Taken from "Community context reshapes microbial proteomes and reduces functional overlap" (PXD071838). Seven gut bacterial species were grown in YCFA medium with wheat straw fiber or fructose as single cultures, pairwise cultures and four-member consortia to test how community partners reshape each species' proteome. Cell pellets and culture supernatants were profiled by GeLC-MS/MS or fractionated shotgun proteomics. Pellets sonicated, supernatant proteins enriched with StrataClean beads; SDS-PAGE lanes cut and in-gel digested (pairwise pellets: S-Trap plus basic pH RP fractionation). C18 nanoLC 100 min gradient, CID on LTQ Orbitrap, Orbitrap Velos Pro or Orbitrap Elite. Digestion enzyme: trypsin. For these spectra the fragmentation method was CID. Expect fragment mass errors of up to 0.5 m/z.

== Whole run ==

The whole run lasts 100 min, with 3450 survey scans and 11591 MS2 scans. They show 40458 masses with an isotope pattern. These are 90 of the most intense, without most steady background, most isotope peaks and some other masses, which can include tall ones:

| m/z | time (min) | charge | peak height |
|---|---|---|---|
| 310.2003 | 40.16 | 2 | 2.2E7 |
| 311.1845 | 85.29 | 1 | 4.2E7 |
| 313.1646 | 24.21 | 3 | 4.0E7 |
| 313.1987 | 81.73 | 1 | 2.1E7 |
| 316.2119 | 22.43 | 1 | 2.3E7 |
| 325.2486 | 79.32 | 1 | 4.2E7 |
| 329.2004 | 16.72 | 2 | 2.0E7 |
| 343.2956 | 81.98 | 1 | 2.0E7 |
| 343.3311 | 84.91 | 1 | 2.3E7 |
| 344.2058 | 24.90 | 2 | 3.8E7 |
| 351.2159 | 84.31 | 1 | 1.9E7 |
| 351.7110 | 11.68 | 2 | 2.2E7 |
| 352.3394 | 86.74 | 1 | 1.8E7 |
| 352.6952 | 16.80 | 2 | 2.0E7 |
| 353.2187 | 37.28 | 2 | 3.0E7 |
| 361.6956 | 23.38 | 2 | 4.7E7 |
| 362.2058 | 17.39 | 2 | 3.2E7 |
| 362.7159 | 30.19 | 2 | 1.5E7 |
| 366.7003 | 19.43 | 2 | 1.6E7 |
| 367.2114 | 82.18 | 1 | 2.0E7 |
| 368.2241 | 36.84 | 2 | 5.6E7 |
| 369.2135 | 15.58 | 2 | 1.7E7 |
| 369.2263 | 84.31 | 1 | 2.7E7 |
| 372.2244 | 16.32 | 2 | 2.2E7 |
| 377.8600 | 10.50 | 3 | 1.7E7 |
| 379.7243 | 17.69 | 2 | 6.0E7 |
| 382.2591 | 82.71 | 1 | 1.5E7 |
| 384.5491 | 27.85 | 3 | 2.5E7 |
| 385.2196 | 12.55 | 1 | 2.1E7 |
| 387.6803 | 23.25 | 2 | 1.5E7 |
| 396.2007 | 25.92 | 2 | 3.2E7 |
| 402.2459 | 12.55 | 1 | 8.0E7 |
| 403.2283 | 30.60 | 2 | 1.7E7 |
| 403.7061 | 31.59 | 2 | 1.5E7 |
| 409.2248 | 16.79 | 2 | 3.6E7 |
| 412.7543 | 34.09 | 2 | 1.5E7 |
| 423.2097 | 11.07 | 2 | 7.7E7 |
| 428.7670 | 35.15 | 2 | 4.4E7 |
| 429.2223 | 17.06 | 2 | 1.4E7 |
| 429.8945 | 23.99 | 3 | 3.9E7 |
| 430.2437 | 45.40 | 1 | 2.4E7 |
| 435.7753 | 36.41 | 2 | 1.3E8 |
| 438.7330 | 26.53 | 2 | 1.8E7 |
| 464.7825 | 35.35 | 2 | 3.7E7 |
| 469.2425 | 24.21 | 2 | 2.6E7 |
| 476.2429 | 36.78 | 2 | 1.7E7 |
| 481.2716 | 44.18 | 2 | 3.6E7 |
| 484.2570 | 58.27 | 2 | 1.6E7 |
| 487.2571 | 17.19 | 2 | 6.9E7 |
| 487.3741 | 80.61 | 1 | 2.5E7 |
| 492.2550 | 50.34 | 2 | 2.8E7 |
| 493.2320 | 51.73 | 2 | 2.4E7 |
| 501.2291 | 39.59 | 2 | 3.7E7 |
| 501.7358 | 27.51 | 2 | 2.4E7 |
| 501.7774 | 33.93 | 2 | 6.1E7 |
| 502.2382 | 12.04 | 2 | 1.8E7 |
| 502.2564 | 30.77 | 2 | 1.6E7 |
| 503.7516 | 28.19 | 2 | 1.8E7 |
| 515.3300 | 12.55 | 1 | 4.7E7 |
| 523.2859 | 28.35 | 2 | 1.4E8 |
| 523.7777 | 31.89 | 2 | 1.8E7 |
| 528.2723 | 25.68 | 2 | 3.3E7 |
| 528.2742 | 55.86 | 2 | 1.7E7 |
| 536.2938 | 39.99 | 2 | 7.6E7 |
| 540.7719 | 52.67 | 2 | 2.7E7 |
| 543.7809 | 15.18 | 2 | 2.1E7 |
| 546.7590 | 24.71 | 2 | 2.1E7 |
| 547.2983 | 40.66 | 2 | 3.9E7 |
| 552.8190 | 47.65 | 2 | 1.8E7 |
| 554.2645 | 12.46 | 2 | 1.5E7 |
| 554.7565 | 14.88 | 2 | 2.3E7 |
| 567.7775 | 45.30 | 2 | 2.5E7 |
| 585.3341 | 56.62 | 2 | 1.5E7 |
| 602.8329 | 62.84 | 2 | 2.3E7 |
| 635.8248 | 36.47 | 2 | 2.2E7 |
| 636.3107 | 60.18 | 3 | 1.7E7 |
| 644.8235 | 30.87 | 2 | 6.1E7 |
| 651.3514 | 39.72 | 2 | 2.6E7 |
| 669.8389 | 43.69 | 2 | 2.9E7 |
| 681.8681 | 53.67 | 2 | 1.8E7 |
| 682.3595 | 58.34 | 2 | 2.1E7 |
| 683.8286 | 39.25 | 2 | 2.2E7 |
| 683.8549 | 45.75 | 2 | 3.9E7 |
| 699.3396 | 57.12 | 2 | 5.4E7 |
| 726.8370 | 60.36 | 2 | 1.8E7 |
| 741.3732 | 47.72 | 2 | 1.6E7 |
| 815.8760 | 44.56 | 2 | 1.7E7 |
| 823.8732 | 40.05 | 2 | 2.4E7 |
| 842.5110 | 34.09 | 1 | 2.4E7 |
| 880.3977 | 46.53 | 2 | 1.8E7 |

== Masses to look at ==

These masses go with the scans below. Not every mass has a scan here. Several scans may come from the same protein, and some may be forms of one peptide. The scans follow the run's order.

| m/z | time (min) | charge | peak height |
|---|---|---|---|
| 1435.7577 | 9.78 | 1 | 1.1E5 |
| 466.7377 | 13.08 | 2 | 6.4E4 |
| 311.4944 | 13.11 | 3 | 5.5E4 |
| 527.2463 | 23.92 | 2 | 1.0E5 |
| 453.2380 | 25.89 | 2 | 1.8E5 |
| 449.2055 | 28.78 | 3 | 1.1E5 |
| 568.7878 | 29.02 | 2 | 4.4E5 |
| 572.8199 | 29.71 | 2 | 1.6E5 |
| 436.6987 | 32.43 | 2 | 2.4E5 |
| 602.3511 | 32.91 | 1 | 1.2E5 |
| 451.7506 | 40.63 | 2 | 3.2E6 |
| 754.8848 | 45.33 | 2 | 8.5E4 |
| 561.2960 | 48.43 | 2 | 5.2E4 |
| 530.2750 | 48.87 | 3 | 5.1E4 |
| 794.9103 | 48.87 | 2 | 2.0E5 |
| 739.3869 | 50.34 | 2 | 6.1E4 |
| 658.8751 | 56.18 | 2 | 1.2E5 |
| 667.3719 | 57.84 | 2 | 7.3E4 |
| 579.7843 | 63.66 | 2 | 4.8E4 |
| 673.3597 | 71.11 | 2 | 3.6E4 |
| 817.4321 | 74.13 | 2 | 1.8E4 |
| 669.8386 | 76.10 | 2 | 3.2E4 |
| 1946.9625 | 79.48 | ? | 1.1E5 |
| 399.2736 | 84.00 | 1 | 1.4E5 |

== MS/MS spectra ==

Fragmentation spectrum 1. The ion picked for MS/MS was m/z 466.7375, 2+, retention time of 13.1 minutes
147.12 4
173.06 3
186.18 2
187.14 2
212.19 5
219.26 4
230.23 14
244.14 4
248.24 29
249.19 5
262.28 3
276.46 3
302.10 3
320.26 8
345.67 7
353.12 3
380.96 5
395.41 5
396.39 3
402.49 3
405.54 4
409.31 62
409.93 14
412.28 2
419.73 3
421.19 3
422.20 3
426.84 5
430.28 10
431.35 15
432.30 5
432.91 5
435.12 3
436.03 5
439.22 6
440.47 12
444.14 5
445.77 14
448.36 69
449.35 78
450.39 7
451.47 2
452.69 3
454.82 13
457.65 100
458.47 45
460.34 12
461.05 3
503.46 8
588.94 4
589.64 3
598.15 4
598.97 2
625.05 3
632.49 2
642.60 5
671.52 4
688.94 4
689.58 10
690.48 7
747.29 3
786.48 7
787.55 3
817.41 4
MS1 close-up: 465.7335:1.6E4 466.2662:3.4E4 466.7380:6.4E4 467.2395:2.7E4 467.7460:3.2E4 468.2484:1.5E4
Best match: DGAGELKDK
Confidence in the match: 0.85
Also possible: other (confidence 0.15)
From: Ig-like domain (Group 2) (SAMN02745229_02748, A0A1M5ZVN4, Butyrivibrio fibrisolvens)
Fragment matches:
y1: 147.12
y2: 262.28
y4: 503.46
y5: 632.49
y6: 689.58
y8 2+: 409.31
b2: 173.06
b5: 430.28
b8: 786.48
b5-H2O: 412.28
parent-H2O 2+: 457.65
b8 13C: 787.55

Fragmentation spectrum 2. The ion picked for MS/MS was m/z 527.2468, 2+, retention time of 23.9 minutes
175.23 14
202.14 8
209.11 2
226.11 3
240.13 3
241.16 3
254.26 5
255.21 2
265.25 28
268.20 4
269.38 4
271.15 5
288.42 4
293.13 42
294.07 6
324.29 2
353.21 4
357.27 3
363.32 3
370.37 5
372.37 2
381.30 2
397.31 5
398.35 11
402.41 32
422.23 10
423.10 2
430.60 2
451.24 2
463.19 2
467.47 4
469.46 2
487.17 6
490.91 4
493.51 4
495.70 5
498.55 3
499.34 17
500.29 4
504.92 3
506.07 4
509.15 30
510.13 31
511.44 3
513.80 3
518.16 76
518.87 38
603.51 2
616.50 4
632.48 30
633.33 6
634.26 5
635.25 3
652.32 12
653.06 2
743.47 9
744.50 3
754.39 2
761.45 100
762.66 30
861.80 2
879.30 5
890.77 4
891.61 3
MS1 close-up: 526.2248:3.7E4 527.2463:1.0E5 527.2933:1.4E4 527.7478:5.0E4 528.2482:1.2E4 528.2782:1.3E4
Best match: YEETEGGIR
Confidence in the match: 0.90
From: Cellobiose phosphorylase (SAMN02745229_02957, A0A1M6AGA5, Butyrivibrio fibrisolvens)
Fragment matches:
y1: 175.23
y2: 288.42
y4: 402.41
y6: 632.48
y7: 761.45
b2: 293.13
b3: 422.23
b5: 652.32
y7-H2O: 743.47
a2: 265.25
parent-H2O 2+: 518.16
b3 13C: 423.10
y6 13C: 633.33

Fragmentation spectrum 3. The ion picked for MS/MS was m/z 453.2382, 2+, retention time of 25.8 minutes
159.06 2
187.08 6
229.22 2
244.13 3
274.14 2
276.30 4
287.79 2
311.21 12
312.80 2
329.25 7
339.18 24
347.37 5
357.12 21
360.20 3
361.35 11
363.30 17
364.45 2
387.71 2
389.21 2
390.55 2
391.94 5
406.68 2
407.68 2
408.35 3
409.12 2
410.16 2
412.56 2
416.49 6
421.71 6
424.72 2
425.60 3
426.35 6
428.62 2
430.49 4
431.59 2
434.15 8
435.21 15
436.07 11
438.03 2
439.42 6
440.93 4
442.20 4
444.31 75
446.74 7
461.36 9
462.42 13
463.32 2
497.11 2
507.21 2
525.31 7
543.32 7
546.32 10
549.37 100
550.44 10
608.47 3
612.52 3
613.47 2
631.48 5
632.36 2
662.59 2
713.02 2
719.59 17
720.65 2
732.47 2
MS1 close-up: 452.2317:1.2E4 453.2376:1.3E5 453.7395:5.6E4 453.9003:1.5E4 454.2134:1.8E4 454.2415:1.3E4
Best match: ADGISVSTR
Confidence in the match: 0.99
From: Ig-like domain (Group 2) (SAMN02745229_02748, A0A1M5ZVN4, Butyrivibrio fibrisolvens)
Fragment matches:
y2: 276.30
y3: 363.30
y4: 462.42
y5: 549.37
y6: 662.59
y7: 719.59
b2: 187.08
b3: 244.13
b4: 357.12
b6: 543.32
b4-H2O: 339.18
b5-H2O: 426.35
b6-H2O: 525.31
b7-H2O: 612.52
y3 13C: 364.45
y4 13C: 463.32
y5 13C: 550.44
y7 13C: 720.65

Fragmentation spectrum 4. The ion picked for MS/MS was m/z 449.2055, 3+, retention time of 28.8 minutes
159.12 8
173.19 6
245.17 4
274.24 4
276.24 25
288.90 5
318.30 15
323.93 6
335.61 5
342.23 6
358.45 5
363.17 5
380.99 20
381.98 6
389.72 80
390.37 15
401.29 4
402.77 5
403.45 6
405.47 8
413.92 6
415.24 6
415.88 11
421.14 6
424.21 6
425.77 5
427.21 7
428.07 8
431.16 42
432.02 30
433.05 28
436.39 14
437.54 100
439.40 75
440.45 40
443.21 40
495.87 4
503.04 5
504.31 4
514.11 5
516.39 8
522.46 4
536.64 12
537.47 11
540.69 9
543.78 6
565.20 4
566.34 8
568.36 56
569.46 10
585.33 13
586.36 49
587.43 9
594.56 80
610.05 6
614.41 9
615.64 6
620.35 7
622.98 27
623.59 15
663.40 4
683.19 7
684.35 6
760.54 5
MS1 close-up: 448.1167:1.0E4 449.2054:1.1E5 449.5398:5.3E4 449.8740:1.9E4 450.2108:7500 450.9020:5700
Best match: TGDKNFDEYTR
Confidence in the match: 0.99
From: Cellobiose phosphorylase (SAMN02745229_02957, A0A1M6AGA5, Butyrivibrio fibrisolvens)
Fragment matches:
y2: 276.24
y3: 439.40
y4: 568.36
y5 2+: 342.23
y8 2+: 536.64
y9 2+: 594.56
y10 2+: 622.98
b2: 159.12
b3: 274.24
b5: 516.39
b6: 663.40
b7 2+: 389.72
b10 2+: 586.36
y9-H2O 2+: 585.33
b7-H2O 2+: 380.99
y6 2+ or y10 3+: 415.88
parent-H2O 3+: 443.21
y4 13C: 569.46

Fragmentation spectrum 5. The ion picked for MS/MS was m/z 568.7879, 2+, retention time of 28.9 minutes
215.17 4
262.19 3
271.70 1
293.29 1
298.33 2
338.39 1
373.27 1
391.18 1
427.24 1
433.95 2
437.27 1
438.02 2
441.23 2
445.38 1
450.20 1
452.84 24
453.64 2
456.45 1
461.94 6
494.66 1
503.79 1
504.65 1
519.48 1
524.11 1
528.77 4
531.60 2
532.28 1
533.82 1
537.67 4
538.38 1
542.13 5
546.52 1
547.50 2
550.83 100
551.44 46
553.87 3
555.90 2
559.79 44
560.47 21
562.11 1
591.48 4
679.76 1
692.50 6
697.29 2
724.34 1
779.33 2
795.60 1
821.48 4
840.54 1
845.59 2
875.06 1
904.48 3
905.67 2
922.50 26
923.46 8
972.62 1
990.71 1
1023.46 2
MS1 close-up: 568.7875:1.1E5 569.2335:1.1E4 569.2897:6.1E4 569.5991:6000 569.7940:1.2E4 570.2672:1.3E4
Best match: LTTETSLEDK
Confidence in the match: 0.99
From: Ig-like domain (Group 2) (SAMN02745229_02748, A0A1M5ZVN4, Butyrivibrio fibrisolvens)
Fragment matches:
y2: 262.19
y5: 591.48
y6: 692.50
y7: 821.48
y8: 922.50
y8 2+: 461.94
b2: 215.17
y8-H2O: 904.48
y8-H2O 2+: 452.84
parent-H2O 2+: 559.79
y8 13C: 923.46

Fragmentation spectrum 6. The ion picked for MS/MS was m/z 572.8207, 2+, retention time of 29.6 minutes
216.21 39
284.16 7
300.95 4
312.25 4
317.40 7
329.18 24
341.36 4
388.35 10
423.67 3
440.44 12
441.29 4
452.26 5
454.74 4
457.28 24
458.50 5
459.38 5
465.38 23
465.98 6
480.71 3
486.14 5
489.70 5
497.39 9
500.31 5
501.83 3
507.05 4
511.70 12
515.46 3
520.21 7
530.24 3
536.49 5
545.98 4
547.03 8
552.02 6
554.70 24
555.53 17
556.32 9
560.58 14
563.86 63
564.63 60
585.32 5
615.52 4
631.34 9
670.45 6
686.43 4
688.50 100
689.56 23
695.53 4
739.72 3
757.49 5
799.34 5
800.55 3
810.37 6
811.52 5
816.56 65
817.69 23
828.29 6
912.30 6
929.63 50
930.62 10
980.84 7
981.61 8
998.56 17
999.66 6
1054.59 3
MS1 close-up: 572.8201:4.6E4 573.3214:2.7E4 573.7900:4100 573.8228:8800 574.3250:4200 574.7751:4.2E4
Best match: TNIQGATAAGLK
Confidence in the match: 0.99
From: Ig-like domain (Group 2) (SAMN02745229_02748, A0A1M5ZVN4, Butyrivibrio fibrisolvens)
Fragment matches:
y3: 317.40
y4: 388.35
y5: 459.38
y6: 560.58
y7: 631.34
y8: 688.50
y9: 816.56
y10: 929.63
y10 2+: 465.38
b2: 216.21
b3: 329.18
b4: 457.28
b6: 585.32
b7: 686.43
b8: 757.49
b11: 998.56
y8-H2O: 670.45
b3-NH3: 312.25
b4-NH3: 440.44
b5-NH3: 497.39
b11-NH3: 981.61
parent-H2O 2+: 563.86
y8 13C: 689.56
y9 13C: 817.69
y10 13C: 930.62
b11 13C: 999.66

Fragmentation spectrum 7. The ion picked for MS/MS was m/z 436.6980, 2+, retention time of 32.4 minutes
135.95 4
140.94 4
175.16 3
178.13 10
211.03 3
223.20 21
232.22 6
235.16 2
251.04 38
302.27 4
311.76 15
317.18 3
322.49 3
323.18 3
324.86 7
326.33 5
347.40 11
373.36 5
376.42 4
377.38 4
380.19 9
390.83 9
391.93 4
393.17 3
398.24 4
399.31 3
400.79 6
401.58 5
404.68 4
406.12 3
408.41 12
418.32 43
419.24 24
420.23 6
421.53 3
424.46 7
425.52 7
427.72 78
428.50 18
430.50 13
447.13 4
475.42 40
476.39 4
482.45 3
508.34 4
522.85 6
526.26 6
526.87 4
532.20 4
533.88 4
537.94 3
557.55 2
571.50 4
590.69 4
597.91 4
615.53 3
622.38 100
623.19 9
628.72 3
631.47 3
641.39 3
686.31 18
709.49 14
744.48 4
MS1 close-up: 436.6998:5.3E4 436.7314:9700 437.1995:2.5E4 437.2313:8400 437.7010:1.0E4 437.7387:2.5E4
Best match: YSFGADGR
Confidence in the match: 0.99
From: Ig-like domain (Group 2) (SAMN02745229_02748, A0A1M5ZVN4, Butyrivibrio fibrisolvens)
Fragment matches:
y1: 175.16
y2: 232.22
y3: 347.40
y4: 418.32
y5: 475.42
y6: 622.38
y6 2+: 311.76
y7: 709.49
b2: 251.04
b3: 398.24
b5: 526.26
b6: 641.39
b3-H2O: 380.19
b5-H2O: 508.34
a2: 223.20
parent-H2O 2+: 427.72
y5 13C: 476.39
y6 13C: 623.19

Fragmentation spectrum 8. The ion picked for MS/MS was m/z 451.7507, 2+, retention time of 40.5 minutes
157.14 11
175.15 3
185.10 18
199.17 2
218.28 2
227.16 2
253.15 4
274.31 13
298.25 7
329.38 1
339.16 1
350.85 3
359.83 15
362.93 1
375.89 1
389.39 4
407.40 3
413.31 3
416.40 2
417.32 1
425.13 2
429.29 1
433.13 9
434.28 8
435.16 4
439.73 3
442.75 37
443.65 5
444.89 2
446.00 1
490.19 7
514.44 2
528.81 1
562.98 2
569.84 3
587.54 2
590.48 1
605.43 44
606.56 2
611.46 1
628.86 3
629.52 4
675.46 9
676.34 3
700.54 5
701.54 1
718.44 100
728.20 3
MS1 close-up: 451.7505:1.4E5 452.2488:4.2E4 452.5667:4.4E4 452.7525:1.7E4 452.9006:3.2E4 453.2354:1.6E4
Best match: not identified

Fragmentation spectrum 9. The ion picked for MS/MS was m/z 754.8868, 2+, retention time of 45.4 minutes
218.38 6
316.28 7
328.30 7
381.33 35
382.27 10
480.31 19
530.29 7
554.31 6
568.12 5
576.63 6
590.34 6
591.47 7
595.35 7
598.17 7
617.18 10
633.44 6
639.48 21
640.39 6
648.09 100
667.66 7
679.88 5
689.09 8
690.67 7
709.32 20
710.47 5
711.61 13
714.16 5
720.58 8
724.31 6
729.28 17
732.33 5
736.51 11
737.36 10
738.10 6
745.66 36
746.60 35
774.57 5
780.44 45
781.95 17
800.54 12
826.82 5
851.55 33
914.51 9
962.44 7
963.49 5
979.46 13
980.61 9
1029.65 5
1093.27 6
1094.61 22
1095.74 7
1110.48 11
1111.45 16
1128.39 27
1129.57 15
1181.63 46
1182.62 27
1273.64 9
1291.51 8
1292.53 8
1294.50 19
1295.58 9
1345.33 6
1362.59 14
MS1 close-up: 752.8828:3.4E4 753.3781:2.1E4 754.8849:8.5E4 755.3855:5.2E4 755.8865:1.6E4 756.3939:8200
Best match: TILSDQAANDVYAK
Confidence in the match: 0.99
From: RNA polymerase sigma factor, sigma-70 family (SAMN02745229_00928, A0A1M5W6S6, Butyrivibrio fibrisolvens)
Fragment matches:
y2: 218.38
y3: 381.33
y4: 480.31
y5: 595.35
y6: 709.32
y7: 780.44
y8: 851.55
y9: 979.46
y10: 1094.61
y11: 1181.63
y11 2+: 591.47
y12: 1294.50
y12 2+: 648.09
b3: 328.30
b5: 530.29
b7: 729.28
b8: 800.54
b9: 914.51
b10: 1029.65
b11: 1128.39
b12: 1291.51
b13: 1362.59
y9-NH3: 962.44
b11-H2O: 1110.48
b11-NH3: 1111.45
b12-H2O: 1273.64
parent-H2O 2+: 745.66
y3 13C: 382.27
y6 13C: 710.47
y9-NH3 13C: 963.49
y9 13C: 980.61
y10 13C: 1095.74
b11 13C: 1129.57
y11 13C: 1182.62
y12 13C: 1295.58

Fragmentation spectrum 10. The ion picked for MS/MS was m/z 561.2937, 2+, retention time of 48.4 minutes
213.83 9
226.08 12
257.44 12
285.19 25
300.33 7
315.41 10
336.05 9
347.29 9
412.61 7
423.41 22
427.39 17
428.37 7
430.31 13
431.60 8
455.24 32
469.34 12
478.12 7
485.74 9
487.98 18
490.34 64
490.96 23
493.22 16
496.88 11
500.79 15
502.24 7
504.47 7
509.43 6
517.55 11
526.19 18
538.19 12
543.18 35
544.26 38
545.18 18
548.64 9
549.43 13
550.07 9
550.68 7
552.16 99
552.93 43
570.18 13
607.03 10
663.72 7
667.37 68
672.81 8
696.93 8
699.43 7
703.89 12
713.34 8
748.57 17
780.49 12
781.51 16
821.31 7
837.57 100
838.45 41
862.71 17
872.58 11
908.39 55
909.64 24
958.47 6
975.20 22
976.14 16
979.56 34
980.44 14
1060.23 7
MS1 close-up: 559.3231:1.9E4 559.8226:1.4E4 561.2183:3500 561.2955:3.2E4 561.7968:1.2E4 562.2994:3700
Best match: AAAAGIDEYLK
Confidence in the match: 0.99
From: Glutamate synthase (NADPH/NADH) small chain (SAMN02745229_00054, A0A1M5PPK3, Butyrivibrio fibrisolvens)
Fragment matches:
y3: 423.41
y5: 667.37
y6: 780.49
y7: 837.57
y8: 908.39
y9: 979.56
y9 2+: 490.34
b4: 285.19
b6: 455.24
b7: 570.18
b8: 699.43
b10-NH3: 958.47
y7 13C: 838.45
y9 13C: 980.44

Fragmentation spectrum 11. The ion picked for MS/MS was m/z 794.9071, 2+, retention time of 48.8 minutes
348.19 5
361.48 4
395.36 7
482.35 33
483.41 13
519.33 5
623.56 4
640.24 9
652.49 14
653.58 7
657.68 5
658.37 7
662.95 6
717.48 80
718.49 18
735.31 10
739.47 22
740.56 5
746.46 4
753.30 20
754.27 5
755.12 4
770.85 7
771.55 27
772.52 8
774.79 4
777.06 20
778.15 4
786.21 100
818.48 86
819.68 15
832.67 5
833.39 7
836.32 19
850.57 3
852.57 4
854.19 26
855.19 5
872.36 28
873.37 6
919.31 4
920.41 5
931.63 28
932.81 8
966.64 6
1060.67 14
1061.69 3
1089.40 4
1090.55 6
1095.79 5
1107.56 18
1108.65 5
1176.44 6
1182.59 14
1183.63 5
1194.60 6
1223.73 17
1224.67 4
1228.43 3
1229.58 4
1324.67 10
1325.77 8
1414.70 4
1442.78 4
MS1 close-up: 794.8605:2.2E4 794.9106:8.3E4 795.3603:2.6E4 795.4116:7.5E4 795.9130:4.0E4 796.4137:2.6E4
Best match: TYTYELTPTSATIK
Confidence in the match: 0.99
From: Ig-like domain (Group 2) (SAMN02745229_02748, A0A1M5ZVN4, Butyrivibrio fibrisolvens)
Fragment matches:
y5: 519.33
y7: 717.48
y8: 818.48
y9: 931.63
y10: 1060.67
y11: 1223.73
y12: 1324.67
y12 2+: 662.95
b5: 658.37
b6: 771.55
b7: 872.36
b13: 1442.78
b3-H2O: 348.19
b5-H2O: 640.24
b6-H2O: 753.30
parent-H2O 2+: 786.21
y7 13C: 718.49
b6-H2O 13C: 754.27
b6 13C: 772.52
b7 13C: 873.37
y9 13C: 932.81
y10 13C: 1061.69
y11 13C: 1224.67
y12 13C: 1325.77

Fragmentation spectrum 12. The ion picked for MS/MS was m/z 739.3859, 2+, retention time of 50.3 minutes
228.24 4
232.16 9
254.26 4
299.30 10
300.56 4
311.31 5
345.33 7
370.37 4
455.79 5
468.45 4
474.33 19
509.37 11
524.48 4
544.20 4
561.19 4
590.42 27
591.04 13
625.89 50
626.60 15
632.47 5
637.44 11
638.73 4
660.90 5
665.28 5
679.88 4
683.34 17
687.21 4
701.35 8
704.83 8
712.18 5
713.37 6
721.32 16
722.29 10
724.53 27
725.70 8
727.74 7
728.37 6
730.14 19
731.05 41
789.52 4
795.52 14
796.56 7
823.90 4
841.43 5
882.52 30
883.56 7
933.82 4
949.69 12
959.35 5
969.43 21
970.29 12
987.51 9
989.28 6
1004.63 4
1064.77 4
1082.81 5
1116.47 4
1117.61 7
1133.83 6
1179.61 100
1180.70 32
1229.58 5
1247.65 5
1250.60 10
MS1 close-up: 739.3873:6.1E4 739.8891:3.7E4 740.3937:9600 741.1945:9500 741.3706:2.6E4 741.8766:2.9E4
Best match: INAPLSSASYELGR
Confidence in the match: 0.99
From: Cellobiose phosphorylase (SAMN02745229_02957, A0A1M6AGA5, Butyrivibrio fibrisolvens)
Fragment matches:
y2: 232.16
y3: 345.33
y4: 474.33
y5: 637.44
y6: 724.53
y7: 795.52
y8: 882.52
y9: 969.43
y11: 1179.61
y11 2+: 590.42
y12: 1250.60
y12 2+: 625.89
b2: 228.24
b3: 299.30
b5: 509.37
b7: 683.34
b9: 841.43
b10: 1004.63
b7-H2O: 665.28
b10-NH3: 987.51
b11-NH3: 1116.47
b12-NH3: 1229.58
y6 13C: 725.70
y7 13C: 796.56
y8 13C: 883.56
y9 13C: 970.29
y11 13C: 1180.70

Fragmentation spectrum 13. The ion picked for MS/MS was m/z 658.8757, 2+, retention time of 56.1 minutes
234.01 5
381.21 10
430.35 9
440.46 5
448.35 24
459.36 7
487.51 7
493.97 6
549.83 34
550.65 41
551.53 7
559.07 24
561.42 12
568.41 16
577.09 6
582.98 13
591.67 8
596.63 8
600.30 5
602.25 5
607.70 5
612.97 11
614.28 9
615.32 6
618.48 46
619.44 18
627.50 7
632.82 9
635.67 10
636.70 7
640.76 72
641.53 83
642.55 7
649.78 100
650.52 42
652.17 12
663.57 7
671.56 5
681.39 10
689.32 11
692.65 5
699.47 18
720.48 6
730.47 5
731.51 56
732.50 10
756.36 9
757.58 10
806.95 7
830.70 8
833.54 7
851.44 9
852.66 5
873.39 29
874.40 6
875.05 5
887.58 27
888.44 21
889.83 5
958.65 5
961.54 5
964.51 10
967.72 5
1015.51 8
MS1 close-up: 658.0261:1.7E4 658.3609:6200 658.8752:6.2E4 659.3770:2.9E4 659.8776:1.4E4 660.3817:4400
Best match: LSTGAGVLGIDVSK
Confidence in the match: 0.99
From: Ig-like domain (Group 2) (SAMN02745229_02748, A0A1M5ZVN4, Butyrivibrio fibrisolvens)
Fragment matches:
y4: 448.35
y5: 561.42
y6: 618.48
y7: 731.51
y8: 830.70
y9: 887.58
y10: 958.65
y12 2+: 559.07
b5: 430.35
b8: 699.47
b9: 756.36
b7-H2O: 568.41
b8-H2O: 681.39
a6: 459.36
a8: 671.56
parent-H2O 2+: 649.78
y6 13C: 619.44
y7 13C: 732.50

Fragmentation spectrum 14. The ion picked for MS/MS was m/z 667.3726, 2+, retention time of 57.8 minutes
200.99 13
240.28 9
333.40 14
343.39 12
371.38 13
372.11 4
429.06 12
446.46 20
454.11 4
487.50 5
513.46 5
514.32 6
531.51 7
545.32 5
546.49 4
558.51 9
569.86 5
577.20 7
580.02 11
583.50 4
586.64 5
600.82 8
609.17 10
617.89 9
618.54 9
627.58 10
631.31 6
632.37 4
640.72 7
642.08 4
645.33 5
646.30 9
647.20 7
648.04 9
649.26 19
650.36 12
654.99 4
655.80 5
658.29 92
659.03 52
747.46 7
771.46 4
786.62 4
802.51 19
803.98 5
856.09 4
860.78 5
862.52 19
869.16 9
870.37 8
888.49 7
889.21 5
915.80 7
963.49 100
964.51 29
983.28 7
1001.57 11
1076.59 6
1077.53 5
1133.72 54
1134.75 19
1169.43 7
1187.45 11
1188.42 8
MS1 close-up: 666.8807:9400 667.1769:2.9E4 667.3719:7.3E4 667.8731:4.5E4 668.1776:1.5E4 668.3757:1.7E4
Best match: VTGITDTTVIWK
Confidence in the match: 0.99
From: Ig-like domain (Group 2) (SAMN02745229_02748, A0A1M5ZVN4, Butyrivibrio fibrisolvens)
Fragment matches:
y2: 333.40
y3: 446.46
y4: 545.32
y5: 646.30
y6: 747.46
y7: 862.52
y8: 963.49
y9: 1076.59
y10: 1133.72
y11 2+: 617.89
b2: 200.99
b4: 371.38
b9: 888.49
b10: 1001.57
b11: 1187.45
y10-H2O 2+: 558.51
b3-H2O: 240.28
b8-H2O: 771.46
a4: 343.39
parent-H2O 2+: 658.29
y8 13C: 964.51
y9 13C: 1077.53
y10 13C: 1134.75
b11 13C: 1188.42

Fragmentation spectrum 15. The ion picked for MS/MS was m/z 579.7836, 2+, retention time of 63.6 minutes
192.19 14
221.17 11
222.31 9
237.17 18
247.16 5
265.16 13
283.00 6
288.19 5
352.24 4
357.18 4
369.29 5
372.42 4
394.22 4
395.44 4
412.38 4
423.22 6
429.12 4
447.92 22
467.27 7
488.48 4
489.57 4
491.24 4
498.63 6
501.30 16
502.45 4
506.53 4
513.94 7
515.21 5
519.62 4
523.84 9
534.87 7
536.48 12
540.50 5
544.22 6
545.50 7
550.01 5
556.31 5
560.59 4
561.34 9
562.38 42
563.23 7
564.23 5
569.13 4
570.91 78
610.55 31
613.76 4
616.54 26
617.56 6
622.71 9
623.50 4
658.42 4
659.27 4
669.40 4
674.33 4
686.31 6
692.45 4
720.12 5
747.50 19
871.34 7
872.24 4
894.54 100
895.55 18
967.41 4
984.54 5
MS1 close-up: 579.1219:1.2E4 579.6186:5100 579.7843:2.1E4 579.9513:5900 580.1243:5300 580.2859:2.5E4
Best match: YTFMDNVLR
Confidence in the match: 0.99
From: Cellobiose phosphorylase (SAMN02745229_02957, A0A1M6AGA5, Butyrivibrio fibrisolvens)
Fragment matches:
y2: 288.19
y4: 501.30
y5: 616.54
y6: 747.50
y7: 894.54
y7 2+: 447.92
b2: 265.16
b3: 412.38
b5: 658.42
b7: 871.34
b8: 984.54
y3-H2O: 369.29
b2-H2O: 247.16
b3-H2O: 394.22
b8-NH3: 967.41
a2: 237.17
parent-H2O 2+: 570.91
y4 13C: 502.45
y5 13C: 617.56
b7 13C: 872.24
y7 13C: 895.55

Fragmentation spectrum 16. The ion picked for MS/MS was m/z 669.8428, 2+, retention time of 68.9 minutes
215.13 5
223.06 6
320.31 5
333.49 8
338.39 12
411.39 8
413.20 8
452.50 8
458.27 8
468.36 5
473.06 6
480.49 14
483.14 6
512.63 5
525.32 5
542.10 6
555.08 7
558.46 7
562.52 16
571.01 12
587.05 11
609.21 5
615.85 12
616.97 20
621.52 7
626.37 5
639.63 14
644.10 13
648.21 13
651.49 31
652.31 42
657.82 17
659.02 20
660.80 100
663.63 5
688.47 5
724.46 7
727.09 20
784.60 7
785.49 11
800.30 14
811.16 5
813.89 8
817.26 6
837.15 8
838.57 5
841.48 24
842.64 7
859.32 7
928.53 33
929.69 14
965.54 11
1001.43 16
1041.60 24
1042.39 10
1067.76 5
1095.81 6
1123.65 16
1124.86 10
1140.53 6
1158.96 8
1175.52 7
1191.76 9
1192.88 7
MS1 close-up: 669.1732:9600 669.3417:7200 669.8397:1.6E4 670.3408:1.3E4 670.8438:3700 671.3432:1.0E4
Best match: LTASQIEDFWK via the M+1 peak
Confidence in the match: 0.99
From: RNA polymerase sigma factor, sigma-70 family (SAMN02745229_00928, A0A1M5W6S6, Butyrivibrio fibrisolvens)
Fragment matches:
y2: 333.49
y3: 480.49
y5: 724.46
y7: 965.54
y9: 1123.65
y9 2+: 562.52
b2: 215.13
b10: 1191.76
b8-NH3: 841.48
parent-H2O 2+: 660.80
b8-NH3 13C: 842.64
b10 13C: 1192.88

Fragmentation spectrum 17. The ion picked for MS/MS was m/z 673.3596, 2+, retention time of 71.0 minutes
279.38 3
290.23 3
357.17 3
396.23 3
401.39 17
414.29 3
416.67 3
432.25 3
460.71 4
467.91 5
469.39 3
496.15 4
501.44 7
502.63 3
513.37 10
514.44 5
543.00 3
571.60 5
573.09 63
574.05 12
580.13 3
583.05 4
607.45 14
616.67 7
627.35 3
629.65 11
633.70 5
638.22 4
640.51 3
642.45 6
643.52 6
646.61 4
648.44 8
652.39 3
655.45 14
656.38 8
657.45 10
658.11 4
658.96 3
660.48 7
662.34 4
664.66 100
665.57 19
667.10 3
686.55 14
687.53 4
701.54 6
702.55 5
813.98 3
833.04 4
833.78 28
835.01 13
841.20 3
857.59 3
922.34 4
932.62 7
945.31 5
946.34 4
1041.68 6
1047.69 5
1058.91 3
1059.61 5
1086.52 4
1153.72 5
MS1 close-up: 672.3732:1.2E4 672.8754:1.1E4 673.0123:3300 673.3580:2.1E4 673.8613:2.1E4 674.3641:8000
Best match: GGSPDVFDGLIIR
Confidence in the match: 0.99
From: RNA polymerase sigma factor, sigma-70 family (SAMN02745229_00928, A0A1M5W6S6, Butyrivibrio fibrisolvens)
Fragment matches:
y3: 401.39
y4: 514.44
y5: 571.60
y6: 686.55
y7: 833.78
y8: 932.62
y9: 1047.69
y10 2+: 573.09
b5: 414.29
b6: 513.37
b7: 660.48
y11-H2O 2+: 607.45
b5-H2O: 396.23
b7-H2O: 642.45
b12-H2O: 1153.72
parent-H2O 2+: 664.66
y6 13C: 687.53

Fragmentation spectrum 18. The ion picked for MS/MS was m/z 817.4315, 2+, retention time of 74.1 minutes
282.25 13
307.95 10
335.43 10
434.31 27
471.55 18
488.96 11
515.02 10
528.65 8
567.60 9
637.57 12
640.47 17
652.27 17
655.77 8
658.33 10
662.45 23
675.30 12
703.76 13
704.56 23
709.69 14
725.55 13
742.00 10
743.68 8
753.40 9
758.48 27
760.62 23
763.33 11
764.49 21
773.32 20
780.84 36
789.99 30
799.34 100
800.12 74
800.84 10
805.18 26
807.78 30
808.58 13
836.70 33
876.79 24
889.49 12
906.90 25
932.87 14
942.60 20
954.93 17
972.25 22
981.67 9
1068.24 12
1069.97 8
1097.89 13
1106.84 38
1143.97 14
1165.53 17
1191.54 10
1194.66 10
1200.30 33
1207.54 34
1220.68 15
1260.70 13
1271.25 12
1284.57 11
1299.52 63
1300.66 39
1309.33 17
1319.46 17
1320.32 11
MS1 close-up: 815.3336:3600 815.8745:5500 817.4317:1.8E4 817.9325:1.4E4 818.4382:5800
Best match: AIELTDDLTDIVSTK
Confidence in the match: 0.99
From: Cellobiose phosphorylase (SAMN02745229_02957, A0A1M6AGA5, Butyrivibrio fibrisolvens)
Fragment matches:
y3: 335.43
y4: 434.31
y6: 662.45
y7: 763.33
y8: 876.79
y10: 1106.84
y11: 1207.54
y13 2+: 725.55
b7: 758.48
b12: 1299.52
b12 13C: 1300.66

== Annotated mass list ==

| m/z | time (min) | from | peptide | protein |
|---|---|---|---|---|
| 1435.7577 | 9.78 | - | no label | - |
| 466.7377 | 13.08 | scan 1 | DGAGELKDK | Ig-like domain (Group 2) (A0A1M5ZVN4) |
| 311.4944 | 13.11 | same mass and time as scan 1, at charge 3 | DGAGELKDK | Ig-like domain (Group 2) (A0A1M5ZVN4) |
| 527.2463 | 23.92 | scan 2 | YEETEGGIR | Cellobiose phosphorylase (A0A1M6AGA5) |
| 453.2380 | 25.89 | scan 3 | ADGISVSTR | Ig-like domain (Group 2) (A0A1M5ZVN4) |
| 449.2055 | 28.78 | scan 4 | TGDKNFDEYTR | Cellobiose phosphorylase (A0A1M6AGA5) |
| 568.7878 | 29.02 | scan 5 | LTTETSLEDK | Ig-like domain (Group 2) (A0A1M5ZVN4) |
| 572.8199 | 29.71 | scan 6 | TNIQGATAAGLK | Ig-like domain (Group 2) (A0A1M5ZVN4) |
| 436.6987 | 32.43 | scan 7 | YSFGADGR | Ig-like domain (Group 2) (A0A1M5ZVN4) |
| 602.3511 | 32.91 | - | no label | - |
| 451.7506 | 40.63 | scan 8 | no label | - |
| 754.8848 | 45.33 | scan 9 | TILSDQAANDVYAK | RNA polymerase sigma factor, sigma-70 family (A0A1M5W6S6) |
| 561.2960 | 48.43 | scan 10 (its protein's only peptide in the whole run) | AAAAGIDEYLK | Glutamate synthase (NADPH/NADH) small chain (A0A1M5PPK3) (rests on one peptide) |
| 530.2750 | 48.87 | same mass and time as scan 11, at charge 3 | TYTYELTPTSATIK | Ig-like domain (Group 2) (A0A1M5ZVN4) |
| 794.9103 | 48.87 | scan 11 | TYTYELTPTSATIK | Ig-like domain (Group 2) (A0A1M5ZVN4) |
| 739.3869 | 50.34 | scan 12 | INAPLSSASYELGR | Cellobiose phosphorylase (A0A1M6AGA5) |
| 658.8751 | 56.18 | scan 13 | LSTGAGVLGIDVSK | Ig-like domain (Group 2) (A0A1M5ZVN4) |
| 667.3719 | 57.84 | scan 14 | VTGITDTTVIWK | Ig-like domain (Group 2) (A0A1M5ZVN4) |
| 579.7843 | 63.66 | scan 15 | YTFMDNVLR | Cellobiose phosphorylase (A0A1M6AGA5) |
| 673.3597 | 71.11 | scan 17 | GGSPDVFDGLIIR | RNA polymerase sigma factor, sigma-70 family (A0A1M5W6S6) |
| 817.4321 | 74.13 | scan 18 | AIELTDDLTDIVSTK | Cellobiose phosphorylase (A0A1M6AGA5) |
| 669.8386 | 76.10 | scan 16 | LTASQIEDFWK via the M+1 peak | RNA polymerase sigma factor, sigma-70 family (A0A1M5W6S6) |
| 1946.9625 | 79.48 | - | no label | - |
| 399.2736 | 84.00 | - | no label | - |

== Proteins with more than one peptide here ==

- Scans 1, 3, 5, 6, 7, 11, 13 and 14: 8 peptides of Ig-like domain (Group 2) (SAMN02745229_02748, A0A1M5ZVN4, Butyrivibrio fibrisolvens). These scans cover residues 664-677, 763-772, 847-858, 902-910, 979-1000, 1040-1051 and 1097-1105 of its 1189 residues.
- Scans 2, 4, 12, 15 and 18: 5 peptides of Cellobiose phosphorylase (SAMN02745229_02957, A0A1M6AGA5, Butyrivibrio fibrisolvens). These scans cover residues 342-376, 602-610 and 863-876 of its 1077 residues.
- Scans 9, 16 and 17: 3 peptides of RNA polymerase sigma factor, sigma-70 family (SAMN02745229_00928, A0A1M5W6S6, Butyrivibrio fibrisolvens). These scans cover residues 223-236, 623-633 and 713-725 of its 907 residues.